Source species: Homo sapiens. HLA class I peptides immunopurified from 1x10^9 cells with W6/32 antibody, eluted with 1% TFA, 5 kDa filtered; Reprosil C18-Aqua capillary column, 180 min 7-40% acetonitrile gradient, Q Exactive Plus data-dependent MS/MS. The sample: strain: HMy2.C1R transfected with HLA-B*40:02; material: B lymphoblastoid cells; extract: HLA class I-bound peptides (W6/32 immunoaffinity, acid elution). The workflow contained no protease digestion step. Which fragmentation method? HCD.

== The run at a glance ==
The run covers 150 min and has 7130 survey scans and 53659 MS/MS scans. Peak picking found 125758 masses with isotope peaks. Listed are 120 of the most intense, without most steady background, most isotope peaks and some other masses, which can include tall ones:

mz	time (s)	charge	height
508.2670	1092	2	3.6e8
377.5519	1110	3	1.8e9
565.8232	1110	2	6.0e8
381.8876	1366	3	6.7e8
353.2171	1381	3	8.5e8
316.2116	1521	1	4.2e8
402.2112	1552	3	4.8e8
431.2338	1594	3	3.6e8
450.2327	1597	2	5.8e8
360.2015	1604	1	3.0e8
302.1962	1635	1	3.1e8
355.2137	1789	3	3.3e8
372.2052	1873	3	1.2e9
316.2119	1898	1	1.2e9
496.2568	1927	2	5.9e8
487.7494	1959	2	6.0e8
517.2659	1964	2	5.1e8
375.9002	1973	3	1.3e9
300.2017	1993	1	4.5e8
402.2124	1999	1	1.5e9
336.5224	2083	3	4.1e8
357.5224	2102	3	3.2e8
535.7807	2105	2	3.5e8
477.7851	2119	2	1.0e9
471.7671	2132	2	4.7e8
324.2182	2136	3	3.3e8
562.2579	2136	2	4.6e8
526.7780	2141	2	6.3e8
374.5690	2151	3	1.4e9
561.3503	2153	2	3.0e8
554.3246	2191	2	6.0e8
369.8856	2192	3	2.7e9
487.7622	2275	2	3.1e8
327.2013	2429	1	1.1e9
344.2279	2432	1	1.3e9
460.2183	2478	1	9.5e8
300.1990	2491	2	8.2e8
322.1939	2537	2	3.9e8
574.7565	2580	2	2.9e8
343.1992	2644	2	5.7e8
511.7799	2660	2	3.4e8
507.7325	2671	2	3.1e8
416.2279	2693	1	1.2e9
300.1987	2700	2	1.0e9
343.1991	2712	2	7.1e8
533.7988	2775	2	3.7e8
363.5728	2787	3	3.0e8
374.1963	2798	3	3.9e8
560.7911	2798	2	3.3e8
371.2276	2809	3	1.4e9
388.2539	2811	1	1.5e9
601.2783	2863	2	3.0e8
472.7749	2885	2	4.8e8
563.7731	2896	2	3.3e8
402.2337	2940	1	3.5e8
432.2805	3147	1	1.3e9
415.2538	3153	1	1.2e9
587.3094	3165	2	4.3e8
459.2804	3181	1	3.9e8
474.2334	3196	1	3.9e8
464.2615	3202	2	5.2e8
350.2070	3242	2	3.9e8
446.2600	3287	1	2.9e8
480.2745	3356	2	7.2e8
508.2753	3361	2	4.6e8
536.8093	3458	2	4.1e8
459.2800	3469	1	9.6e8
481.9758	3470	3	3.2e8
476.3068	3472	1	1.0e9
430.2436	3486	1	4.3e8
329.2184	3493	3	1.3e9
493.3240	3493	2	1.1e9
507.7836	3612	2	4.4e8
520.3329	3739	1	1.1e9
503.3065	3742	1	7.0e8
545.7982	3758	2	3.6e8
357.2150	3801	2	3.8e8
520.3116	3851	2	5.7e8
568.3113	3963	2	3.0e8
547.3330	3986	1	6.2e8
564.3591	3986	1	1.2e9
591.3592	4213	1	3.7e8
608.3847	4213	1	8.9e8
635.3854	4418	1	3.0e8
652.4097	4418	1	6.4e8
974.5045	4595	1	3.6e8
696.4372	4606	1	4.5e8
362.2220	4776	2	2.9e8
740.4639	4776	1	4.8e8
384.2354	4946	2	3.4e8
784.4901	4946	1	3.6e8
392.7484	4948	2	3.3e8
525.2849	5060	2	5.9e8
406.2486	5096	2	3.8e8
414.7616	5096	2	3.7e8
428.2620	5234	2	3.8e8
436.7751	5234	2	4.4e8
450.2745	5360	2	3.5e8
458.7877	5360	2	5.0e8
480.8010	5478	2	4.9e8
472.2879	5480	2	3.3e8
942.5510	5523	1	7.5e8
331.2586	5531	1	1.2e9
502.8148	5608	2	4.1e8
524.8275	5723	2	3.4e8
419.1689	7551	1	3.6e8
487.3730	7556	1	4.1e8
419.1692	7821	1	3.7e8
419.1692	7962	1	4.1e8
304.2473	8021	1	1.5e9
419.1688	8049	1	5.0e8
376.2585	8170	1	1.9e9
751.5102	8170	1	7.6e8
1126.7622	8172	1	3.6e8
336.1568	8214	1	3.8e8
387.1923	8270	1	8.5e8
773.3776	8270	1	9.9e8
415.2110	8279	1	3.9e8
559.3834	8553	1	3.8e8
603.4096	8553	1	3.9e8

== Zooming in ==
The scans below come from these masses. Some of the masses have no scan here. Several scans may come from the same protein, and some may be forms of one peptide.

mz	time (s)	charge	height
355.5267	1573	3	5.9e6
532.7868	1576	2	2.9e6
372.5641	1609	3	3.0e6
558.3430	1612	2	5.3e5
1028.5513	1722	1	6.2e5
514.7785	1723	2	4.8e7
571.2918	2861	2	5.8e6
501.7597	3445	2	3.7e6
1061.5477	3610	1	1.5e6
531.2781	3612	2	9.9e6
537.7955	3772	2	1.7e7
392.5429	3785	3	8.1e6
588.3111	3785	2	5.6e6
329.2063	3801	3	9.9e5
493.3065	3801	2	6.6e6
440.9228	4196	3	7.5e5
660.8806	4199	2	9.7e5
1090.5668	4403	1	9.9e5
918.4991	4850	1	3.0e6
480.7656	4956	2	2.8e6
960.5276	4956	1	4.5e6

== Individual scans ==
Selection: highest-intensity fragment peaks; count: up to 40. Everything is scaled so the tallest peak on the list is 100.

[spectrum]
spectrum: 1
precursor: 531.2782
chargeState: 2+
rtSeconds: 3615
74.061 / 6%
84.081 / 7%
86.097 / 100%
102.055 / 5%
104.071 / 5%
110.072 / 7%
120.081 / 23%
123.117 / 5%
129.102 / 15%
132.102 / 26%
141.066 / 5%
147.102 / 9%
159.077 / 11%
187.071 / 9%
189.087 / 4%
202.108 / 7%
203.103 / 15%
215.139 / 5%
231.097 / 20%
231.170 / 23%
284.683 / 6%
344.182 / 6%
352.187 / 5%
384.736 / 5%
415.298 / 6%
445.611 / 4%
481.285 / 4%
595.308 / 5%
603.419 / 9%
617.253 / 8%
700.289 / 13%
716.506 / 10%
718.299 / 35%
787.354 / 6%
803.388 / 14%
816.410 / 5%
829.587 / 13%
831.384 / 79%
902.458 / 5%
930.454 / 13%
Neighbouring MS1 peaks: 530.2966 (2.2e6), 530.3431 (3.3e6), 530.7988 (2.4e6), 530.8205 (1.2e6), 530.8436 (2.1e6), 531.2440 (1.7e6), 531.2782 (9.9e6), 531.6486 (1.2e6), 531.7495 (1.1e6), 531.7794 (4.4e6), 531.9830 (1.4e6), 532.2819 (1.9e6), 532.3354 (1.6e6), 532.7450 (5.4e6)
Top hit: RETDDTLVL (prob. 99%)
Source protein: DNA damage-binding protein 1 (DDB1, Q16531)
Assignments:
* 132.102 = y1
* 231.170 = y2
* 617.253 = b5
* 718.299 = b6
* 831.384 = b7
* 930.454 = b8
* 700.289 = b6-H2O
* 803.388 = a7
* 902.458 = a8
* 203.103 = internal ET-CO
* 215.139 = internal TL
* 231.097 = internal ET
* 74.061 = imm(T)
* 86.097 = imm(L/I)
* 102.055 = imm(E)

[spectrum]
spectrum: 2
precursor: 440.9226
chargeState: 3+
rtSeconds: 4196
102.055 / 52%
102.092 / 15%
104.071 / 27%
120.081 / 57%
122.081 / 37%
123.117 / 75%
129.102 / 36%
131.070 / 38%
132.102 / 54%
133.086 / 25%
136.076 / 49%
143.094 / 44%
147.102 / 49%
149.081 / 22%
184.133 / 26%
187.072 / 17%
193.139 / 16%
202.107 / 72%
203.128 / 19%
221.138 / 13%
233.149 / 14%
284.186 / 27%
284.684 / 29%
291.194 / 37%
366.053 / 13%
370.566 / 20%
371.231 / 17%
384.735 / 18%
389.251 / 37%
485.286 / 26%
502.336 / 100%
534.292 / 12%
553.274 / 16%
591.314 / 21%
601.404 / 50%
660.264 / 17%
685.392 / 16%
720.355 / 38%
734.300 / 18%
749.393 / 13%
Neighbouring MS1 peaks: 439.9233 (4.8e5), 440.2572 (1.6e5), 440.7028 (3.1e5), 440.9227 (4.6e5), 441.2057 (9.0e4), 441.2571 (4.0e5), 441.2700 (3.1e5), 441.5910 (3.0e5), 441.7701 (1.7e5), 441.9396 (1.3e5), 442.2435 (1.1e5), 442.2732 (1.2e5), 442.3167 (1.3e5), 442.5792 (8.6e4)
Top hit: KELYGEVIRTL (prob. 99%)
Source protein: Phosphatidylinositol 3,4,5-trisphosphate 5-phosphatase 1 (INPP5D, Q92835)
Assignments:
* 132.102 = y1
* 233.149 = y2
* 389.251 = y3
* 502.336 = y4
* 601.404 = y5
* 371.231 = b3
* 534.292 = b4
* 591.314 = b5
* 720.355 = b6
* 102.055 = imm(E)
* 136.076 = imm(Y)

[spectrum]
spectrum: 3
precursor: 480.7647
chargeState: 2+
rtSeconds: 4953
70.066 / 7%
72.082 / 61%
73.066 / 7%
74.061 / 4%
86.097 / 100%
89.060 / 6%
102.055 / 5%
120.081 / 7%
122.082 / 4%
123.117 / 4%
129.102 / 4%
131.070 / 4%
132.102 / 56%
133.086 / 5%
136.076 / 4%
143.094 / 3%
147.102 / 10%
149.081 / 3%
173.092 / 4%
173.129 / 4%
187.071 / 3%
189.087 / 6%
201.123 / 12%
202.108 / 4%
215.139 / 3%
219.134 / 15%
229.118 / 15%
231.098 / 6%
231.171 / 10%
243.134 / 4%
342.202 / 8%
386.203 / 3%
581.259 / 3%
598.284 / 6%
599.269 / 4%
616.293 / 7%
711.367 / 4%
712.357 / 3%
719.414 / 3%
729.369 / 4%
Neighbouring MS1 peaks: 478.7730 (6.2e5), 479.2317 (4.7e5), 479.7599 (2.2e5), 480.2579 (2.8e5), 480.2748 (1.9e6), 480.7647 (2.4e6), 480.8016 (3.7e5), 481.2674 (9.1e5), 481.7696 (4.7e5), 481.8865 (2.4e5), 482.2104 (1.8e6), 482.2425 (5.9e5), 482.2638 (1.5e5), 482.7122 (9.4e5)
Top hit: VELLGETSI (prob. 95%)
Source protein: DNA damage-binding protein 1 (DDB1, Q16531)
Assignments:
* 132.102 = y1
* 219.134 = y2
* 229.118 = b2
* 342.202 = b3
* 201.123 = a2
* 187.071 = internal GE
* 189.087 = internal TS
* 215.139 = internal EL-CO
* 231.098 = internal ET
* 243.134 = internal EL
* 72.082 = imm(V)
* 74.061 = imm(T)
* 86.097 = imm(L/I)
* 102.055 = imm(E)

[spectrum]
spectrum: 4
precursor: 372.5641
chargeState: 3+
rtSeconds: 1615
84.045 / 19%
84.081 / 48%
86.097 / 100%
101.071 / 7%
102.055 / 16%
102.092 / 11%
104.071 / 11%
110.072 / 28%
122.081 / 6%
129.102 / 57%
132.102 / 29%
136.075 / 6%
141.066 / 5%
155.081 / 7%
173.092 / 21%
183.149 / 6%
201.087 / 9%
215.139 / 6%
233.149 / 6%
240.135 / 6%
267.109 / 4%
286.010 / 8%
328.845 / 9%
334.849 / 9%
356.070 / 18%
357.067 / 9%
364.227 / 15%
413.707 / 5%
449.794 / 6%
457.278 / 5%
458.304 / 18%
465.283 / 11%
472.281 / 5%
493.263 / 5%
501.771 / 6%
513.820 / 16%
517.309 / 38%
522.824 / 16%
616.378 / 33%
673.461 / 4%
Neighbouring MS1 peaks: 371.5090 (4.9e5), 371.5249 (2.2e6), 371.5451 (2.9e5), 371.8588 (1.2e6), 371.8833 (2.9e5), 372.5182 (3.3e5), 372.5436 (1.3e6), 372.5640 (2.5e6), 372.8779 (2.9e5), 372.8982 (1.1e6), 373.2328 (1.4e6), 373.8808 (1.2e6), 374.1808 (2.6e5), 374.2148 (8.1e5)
Top hit: AENKAKKLTL (prob. 99%)
Source protein: Kanadaptin (SLC4A1AP, Q9BWU0)
Assignments:
* 132.102 = y1
* 233.149 = y2
* 673.461 = y6
* 458.304 = y8++
* 522.824 = y9++
* 201.087 = b2
* 215.139 = y2-H2O
* 449.794 = y8-NH3++
* 513.820 = y9-H2O++
* 173.092 = a2
* 84.045 = imm(E-H2O)
* 84.081 = imm(K-NH3)
* 86.097 = imm(L/I)
* 102.055 = imm(E)

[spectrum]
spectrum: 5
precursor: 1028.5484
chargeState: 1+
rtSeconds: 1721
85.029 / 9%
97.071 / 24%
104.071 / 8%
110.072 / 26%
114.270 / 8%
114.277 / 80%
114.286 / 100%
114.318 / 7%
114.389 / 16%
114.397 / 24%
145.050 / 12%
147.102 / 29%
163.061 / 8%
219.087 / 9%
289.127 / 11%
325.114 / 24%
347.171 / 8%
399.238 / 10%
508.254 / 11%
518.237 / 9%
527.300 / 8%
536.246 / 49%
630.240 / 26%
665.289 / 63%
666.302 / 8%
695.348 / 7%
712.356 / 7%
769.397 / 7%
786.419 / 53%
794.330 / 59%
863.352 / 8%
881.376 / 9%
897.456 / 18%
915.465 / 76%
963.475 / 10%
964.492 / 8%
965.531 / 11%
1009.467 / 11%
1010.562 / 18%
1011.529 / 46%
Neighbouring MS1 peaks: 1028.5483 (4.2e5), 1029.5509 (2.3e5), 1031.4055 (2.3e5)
Top hit: LERQGQGQL (prob. 99%)
Source protein: DNA damage-binding protein 1 (DDB1, Q16531)
Assignments:
* 786.419 = y7
* 915.465 = y8
* 399.238 = b3
* 527.300 = b4
* 769.397 = b7
* 897.456 = b8
* 695.348 = b6-NH3
* 1011.529 = prec-NH3

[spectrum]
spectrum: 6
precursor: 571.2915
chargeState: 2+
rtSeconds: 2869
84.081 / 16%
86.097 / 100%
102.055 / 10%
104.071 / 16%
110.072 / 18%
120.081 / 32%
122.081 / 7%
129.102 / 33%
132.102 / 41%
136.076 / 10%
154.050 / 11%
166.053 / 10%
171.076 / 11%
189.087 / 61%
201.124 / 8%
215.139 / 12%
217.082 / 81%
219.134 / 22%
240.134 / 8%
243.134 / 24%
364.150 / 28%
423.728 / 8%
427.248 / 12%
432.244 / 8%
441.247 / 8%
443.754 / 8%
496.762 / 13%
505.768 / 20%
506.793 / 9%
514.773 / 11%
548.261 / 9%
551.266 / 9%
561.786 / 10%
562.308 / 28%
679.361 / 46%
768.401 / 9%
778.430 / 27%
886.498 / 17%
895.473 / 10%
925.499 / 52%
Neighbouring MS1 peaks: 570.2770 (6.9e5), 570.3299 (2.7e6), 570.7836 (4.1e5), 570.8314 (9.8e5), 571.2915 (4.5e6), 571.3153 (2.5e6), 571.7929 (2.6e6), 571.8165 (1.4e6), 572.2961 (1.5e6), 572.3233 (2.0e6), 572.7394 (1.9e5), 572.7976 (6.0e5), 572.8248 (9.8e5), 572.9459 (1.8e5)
Top hit: SEFVKTGSSSL (prob. 99%)
Source protein: Phosphatidylinositol 3,4,5-trisphosphate 5-phosphatase 1 (INPP5D, Q92835)
Assignments:
* 132.102 = y1
* 219.134 = y2
* 551.266 = y6
* 679.361 = y7
* 778.430 = y8
* 925.499 = y9
* 217.082 = b2
* 364.150 = b3
* 201.124 = y2-H2O
* 189.087 = a2
* 84.081 = imm(K-NH3)
* 86.097 = imm(L/I)
* 102.055 = imm(E)
* 120.081 = imm(F)

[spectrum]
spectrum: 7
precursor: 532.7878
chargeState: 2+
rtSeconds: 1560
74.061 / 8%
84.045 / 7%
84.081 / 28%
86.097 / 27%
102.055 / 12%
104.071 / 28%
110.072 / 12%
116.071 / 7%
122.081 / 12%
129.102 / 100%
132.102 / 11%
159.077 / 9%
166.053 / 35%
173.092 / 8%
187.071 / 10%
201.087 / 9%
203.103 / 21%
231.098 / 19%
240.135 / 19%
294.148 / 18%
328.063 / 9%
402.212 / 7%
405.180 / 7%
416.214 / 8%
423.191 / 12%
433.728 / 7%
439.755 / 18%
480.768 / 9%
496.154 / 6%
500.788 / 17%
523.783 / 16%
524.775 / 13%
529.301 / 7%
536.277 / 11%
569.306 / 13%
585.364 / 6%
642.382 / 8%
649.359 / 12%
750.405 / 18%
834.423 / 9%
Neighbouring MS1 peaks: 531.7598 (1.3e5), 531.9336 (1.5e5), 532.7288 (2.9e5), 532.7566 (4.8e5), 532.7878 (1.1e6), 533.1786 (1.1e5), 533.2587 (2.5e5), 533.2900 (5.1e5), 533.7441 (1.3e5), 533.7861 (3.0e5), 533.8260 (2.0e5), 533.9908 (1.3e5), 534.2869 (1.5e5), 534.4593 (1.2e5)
Top hit: GEKTLIEKM[Oxidation] (prob. 99%)
Source protein: Ubiquitin carboxyl-terminal hydrolase 38 (USP38, Q8NB14)
Assignments:
* 166.053 = y1
* 294.148 = y2
* 423.191 = y3
* 536.277 = y4
* 649.359 = y5
* 750.405 = y6
* 439.755 = y7++
* 187.071 = b2
* 416.214 = b4
* 529.301 = b5
* 642.382 = b6
* 405.180 = y3-H2O
* 585.364 = y5-CH4SO
* 159.077 = a2
* 500.788 = prec-CH4SO++
* 523.783 = prec-H2O++
* 74.061 = imm(T)
* 84.045 = imm(E-H2O)
* 84.081 = imm(K-NH3)
* 86.097 = imm(L/I)
* 102.055 = imm(E)

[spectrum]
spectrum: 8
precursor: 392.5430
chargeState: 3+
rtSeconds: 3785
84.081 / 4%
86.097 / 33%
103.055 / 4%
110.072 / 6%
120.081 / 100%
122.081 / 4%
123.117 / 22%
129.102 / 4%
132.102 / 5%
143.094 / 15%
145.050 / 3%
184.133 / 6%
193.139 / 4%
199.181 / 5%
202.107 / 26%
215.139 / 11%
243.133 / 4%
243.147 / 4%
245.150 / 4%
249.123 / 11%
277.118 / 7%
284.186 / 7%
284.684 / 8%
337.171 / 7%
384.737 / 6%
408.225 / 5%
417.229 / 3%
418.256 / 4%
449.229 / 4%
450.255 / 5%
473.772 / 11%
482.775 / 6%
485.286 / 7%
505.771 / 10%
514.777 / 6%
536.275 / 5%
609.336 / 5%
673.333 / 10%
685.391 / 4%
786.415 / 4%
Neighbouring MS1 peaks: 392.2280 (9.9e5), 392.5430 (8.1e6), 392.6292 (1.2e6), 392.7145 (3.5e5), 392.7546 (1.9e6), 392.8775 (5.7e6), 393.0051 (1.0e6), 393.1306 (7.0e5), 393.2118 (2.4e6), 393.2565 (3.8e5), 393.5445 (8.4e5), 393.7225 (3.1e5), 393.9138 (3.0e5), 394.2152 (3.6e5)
Top hit: FELLHKEM[Oxidation]L (prob. 99%)
Source protein: DNA damage-binding protein 1 (DDB1, Q16531)
Assignments:
* 132.102 = y1
* 536.275 = y4
* 673.333 = y5
* 337.171 = y5++
* 786.415 = y6
* 450.255 = y7++
* 514.777 = y8++
* 277.118 = b2
* 215.139 = y2-CH4SO
* 609.336 = y5-CH4SO
* 418.256 = y7-CH4SO++
* 482.775 = y8-CH4SO++
* 505.771 = y8-H2O++
* 249.123 = a2
* 243.133 = internal EL
* 84.081 = imm(K-NH3)
* 86.097 = imm(L/I)
* 110.072 = imm(H)
* 120.081 = imm(F)

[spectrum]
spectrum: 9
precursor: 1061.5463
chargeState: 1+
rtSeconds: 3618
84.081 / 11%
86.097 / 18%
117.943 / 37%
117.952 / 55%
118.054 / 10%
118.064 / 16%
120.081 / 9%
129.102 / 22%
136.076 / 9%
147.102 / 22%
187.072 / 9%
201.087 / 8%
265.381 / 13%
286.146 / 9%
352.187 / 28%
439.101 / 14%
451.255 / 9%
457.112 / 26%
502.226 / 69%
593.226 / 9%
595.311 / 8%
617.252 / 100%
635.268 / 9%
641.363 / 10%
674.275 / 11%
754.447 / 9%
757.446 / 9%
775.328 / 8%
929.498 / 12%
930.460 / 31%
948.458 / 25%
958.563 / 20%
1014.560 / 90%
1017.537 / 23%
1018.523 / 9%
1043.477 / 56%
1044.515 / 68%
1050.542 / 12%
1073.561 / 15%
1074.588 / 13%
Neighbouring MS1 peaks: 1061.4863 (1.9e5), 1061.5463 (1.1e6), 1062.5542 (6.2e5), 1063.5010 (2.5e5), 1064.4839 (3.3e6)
Top hit: RETDDTLVL (prob. 98%)
Source protein: DNA damage-binding protein 1 (DDB1, Q16531)
Assignments:
* 286.146 = b2
* 502.226 = b4
* 617.252 = b5
* 930.460 = b8
* 1044.515 = prec-NH3
* 86.097 = imm(L/I)

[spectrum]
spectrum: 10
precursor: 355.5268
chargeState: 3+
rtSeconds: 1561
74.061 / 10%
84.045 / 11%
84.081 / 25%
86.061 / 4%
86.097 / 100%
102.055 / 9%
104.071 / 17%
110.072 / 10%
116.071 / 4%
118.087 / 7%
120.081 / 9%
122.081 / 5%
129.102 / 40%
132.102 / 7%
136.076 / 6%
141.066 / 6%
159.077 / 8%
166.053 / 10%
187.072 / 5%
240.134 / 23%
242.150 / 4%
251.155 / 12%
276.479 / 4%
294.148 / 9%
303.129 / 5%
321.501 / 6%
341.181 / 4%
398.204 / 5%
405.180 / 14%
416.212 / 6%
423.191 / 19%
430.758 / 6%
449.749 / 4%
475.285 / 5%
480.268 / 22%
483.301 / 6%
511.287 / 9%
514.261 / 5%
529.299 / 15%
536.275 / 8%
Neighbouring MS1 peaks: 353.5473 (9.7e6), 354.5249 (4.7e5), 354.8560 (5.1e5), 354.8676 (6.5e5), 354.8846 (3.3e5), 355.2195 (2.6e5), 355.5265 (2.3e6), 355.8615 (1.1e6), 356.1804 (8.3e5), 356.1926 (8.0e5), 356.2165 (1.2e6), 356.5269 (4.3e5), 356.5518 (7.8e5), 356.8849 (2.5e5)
Same neutral mass as scan 7, in a different charge state and at about the same time. The peaks in common include scan 7's b2, b4, b5, y1, y2, y3 and y4.
Top hit: GEKTLIEKM[Oxidation] (prob. 99%)
Source protein: Ubiquitin carboxyl-terminal hydrolase 38 (USP38, Q8NB14)
Assignments:
* 166.053 = y1
* 294.148 = y2
* 423.191 = y3
* 536.275 = y4
* 187.072 = b2
* 416.212 = b4
* 529.299 = b5
* 405.180 = y3-H2O
* 398.204 = b4-H2O
* 511.287 = b5-H2O
* 159.077 = a2
* 74.061 = imm(T)
* 84.045 = imm(E-H2O)
* 84.081 = imm(K-NH3)
* 86.097 = imm(L/I)
* 102.055 = imm(E)

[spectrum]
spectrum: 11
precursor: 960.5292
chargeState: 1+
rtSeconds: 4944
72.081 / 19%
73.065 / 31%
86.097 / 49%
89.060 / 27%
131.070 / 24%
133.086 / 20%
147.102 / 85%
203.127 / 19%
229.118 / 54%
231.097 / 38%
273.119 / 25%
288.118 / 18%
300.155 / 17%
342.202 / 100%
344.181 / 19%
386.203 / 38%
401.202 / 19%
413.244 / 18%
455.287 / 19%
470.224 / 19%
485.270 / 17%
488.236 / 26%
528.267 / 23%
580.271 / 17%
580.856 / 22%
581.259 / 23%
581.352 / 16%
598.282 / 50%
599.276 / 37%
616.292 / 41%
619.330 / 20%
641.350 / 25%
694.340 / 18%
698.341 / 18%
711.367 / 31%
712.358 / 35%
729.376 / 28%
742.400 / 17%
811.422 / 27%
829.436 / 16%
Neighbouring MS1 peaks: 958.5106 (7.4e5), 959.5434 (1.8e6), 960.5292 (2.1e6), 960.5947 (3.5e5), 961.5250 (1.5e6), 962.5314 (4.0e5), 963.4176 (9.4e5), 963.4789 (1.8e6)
Top hit: VELLGETSI (prob. 99%)
Source protein: DNA damage-binding protein 1 (DDB1, Q16531)
Assignments:
* 619.330 = y6
* 229.118 = b2
* 342.202 = b3
* 455.287 = b4
* 641.350 = b6
* 742.400 = b7
* 829.436 = b8
* 488.236 = y5-H2O
* 811.422 = b8-H2O
* 288.118 = internal GET
* 300.155 = internal LGE
* 401.202 = internal LGET
* 72.081 = imm(V)
* 86.097 = imm(L/I)

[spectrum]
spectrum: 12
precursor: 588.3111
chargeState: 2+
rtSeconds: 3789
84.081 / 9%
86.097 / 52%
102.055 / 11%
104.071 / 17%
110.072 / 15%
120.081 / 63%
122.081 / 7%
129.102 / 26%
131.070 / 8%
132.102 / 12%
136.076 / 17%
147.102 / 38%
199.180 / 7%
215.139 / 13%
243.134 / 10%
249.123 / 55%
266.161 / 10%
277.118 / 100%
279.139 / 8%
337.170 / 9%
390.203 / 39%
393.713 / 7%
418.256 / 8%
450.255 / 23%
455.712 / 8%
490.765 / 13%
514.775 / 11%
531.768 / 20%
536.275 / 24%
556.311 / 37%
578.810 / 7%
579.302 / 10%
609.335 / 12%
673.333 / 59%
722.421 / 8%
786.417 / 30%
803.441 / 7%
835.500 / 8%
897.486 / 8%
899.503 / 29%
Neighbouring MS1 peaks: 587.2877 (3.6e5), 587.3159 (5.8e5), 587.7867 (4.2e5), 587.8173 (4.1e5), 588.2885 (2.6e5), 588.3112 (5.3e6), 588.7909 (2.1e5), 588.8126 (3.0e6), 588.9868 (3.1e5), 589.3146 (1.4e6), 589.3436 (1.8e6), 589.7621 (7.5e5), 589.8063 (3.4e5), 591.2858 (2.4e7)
The same neutral mass as scan 8, at another charge and at about the same time. Shared peaks include scan 8's b2, y1, y4, y5, y5++, y6, y7++ and y8++.
Top hit: FELLHKEM[Oxidation]L (prob. 99%)
Source protein: DNA damage-binding protein 1 (DDB1, Q16531)
Assignments:
* 132.102 = y1
* 279.139 = y2
* 536.275 = y4
* 673.333 = y5
* 337.170 = y5++
* 786.417 = y6
* 393.713 = y6++
* 899.503 = y7
* 450.255 = y7++
* 514.775 = y8++
* 277.118 = b2
* 390.203 = b3
* 897.486 = b7
* 215.139 = y2-CH4SO
* 609.335 = y5-CH4SO
* 722.421 = y6-CH4SO
* 835.500 = y7-CH4SO
* 418.256 = y7-CH4SO++
* 249.123 = a2
* 556.311 = prec-CH4SO++
* 579.302 = prec-H2O++
* 243.134 = internal EL
* 266.161 = internal HK
* 84.081 = imm(K-NH3)
* 86.097 = imm(L/I)
* 102.055 = imm(E)
* 110.072 = imm(H)
* 120.081 = imm(F)

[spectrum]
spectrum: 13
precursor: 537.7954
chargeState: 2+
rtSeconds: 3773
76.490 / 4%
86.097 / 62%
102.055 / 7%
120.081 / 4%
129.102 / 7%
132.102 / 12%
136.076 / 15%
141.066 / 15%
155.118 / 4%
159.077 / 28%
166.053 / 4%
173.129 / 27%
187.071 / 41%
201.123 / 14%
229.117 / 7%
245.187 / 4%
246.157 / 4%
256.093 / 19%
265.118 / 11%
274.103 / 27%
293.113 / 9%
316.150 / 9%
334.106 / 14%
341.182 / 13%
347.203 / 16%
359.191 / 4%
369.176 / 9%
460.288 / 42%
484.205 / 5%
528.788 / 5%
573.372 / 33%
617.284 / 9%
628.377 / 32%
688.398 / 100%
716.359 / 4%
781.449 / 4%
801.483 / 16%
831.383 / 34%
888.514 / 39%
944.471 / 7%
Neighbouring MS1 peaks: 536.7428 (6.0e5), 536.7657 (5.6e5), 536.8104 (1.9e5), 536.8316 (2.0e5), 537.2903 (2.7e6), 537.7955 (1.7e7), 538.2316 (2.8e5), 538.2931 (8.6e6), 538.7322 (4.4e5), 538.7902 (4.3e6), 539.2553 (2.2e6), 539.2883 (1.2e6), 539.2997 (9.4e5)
Top hit: GESIDIITRA (prob. 99%)
Source protein: DNA damage-binding protein 1 (DDB1, Q16531)
Assignments:
* 246.157 = y2
* 347.203 = y3
* 460.288 = y4
* 573.372 = y5
* 688.398 = y6
* 801.483 = y7
* 888.514 = y8
* 187.071 = b2
* 274.103 = b3
* 256.093 = b3-H2O
* 369.176 = b4-H2O
* 484.205 = b5-H2O
* 159.077 = a2
* 528.788 = prec-H2O++
* 173.129 = internal SI-CO
* 201.123 = internal SI
* 229.117 = internal ID
* 316.150 = internal SID
* 86.097 = imm(L/I)
* 102.055 = imm(E)

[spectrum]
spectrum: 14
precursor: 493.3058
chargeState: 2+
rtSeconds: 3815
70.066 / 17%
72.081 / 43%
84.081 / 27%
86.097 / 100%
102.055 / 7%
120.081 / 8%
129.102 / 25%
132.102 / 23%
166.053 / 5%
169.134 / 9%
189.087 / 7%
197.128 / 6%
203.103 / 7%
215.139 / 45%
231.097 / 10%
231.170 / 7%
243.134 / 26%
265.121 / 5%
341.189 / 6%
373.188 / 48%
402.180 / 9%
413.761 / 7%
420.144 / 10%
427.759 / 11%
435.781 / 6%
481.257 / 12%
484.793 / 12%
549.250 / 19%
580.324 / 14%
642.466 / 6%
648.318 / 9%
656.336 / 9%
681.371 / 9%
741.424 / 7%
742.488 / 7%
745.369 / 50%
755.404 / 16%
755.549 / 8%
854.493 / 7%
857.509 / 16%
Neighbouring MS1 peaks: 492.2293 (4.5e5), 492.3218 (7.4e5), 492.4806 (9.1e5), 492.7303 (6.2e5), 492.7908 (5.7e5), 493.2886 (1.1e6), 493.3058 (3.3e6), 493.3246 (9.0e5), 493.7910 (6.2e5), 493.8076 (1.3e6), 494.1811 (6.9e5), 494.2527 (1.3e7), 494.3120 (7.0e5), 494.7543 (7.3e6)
Top hit: KDLRVELL (prob. 98%)
Source protein: DNA damage-binding protein 1 (DDB1, Q16531)
Assignments:
* 132.102 = y1
* 742.488 = y6
* 857.509 = y7
* 741.424 = b6
* 427.759 = b7++
* 484.793 = prec-NH3++
* 72.081 = imm(V)
* 84.081 = imm(K-NH3)
* 86.097 = imm(L/I)
* 102.055 = imm(E)

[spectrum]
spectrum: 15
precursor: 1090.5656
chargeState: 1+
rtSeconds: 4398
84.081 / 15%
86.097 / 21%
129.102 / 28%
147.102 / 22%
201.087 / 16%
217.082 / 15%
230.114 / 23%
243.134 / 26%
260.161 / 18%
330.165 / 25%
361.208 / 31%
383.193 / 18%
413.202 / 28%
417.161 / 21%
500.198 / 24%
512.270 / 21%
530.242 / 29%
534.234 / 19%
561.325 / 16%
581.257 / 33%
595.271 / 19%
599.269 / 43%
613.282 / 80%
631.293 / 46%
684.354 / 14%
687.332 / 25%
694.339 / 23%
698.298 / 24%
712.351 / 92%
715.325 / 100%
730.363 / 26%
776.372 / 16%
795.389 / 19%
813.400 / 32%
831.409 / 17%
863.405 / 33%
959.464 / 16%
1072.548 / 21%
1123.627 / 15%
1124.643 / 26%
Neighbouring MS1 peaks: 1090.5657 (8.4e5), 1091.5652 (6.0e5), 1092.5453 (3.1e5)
Top hit: AESELTVTQL (prob. 99%)
Source protein: Kanadaptin (SLC4A1AP, Q9BWU0)
Assignments:
* 260.161 = y2
* 361.208 = y3
* 561.325 = y5
* 201.087 = b2
* 417.161 = b4
* 530.242 = b5
* 631.293 = b6
* 730.363 = b7
* 831.409 = b8
* 959.464 = b9
* 613.282 = b6-H2O
* 712.351 = b7-H2O
* 813.400 = b8-H2O
* 1072.548 = prec-H2O
* 217.082 = internal ES
* 230.114 = internal TQ
* 243.134 = internal EL
* 330.165 = internal SEL
* 86.097 = imm(L/I)

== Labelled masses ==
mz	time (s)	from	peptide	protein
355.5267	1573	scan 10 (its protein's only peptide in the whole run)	GEKTLIEKM[Oxidation]	USP38 (rests on one peptide)
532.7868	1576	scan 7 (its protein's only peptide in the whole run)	GEKTLIEKM[Oxidation]	USP38 (rests on one peptide)
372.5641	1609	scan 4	AENKAKKLTL	SLC4A1AP
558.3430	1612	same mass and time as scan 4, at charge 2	AENKAKKLTL	SLC4A1AP
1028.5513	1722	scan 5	LERQGQGQL	DDB1
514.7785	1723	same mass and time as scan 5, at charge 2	LERQGQGQL	DDB1
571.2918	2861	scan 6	SEFVKTGSSSL	INPP5D
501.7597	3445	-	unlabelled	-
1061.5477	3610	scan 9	RETDDTLVL	DDB1
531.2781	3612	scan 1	RETDDTLVL	DDB1
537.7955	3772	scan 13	GESIDIITRA	DDB1
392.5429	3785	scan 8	FELLHKEM[Oxidation]L	DDB1
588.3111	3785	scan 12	FELLHKEM[Oxidation]L	DDB1
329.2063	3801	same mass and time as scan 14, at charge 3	KDLRVELL	DDB1
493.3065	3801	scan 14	KDLRVELL	DDB1
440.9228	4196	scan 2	KELYGEVIRTL	INPP5D
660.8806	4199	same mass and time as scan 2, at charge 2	KELYGEVIRTL	INPP5D
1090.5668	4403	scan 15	AESELTVTQL	SLC4A1AP
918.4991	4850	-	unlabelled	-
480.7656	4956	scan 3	VELLGETSI	DDB1
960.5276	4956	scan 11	VELLGETSI	DDB1

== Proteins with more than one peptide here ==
- Scans 1, 3, 5, 8, 9, 11, 12, 13 and 14: 6 peptides of DNA damage-binding protein 1 (DDB1, Q16531). These scans cover residues 95-104, 298-310, 367-375, 419-427 and 574-582 of its 1140 residues.
- Scans 2 and 6: 2 peptides of Phosphatidylinositol 3,4,5-trisphosphate 5-phosphatase 1 (INPP5D, Q92835). These scans cover residues 196-206 and 218-228 of its 1189 residues.
- Scans 4 and 15: 2 peptides of Kanadaptin (SLC4A1AP, Q9BWU0). These scans cover residues 229-238 and 542-551 of its 742 residues.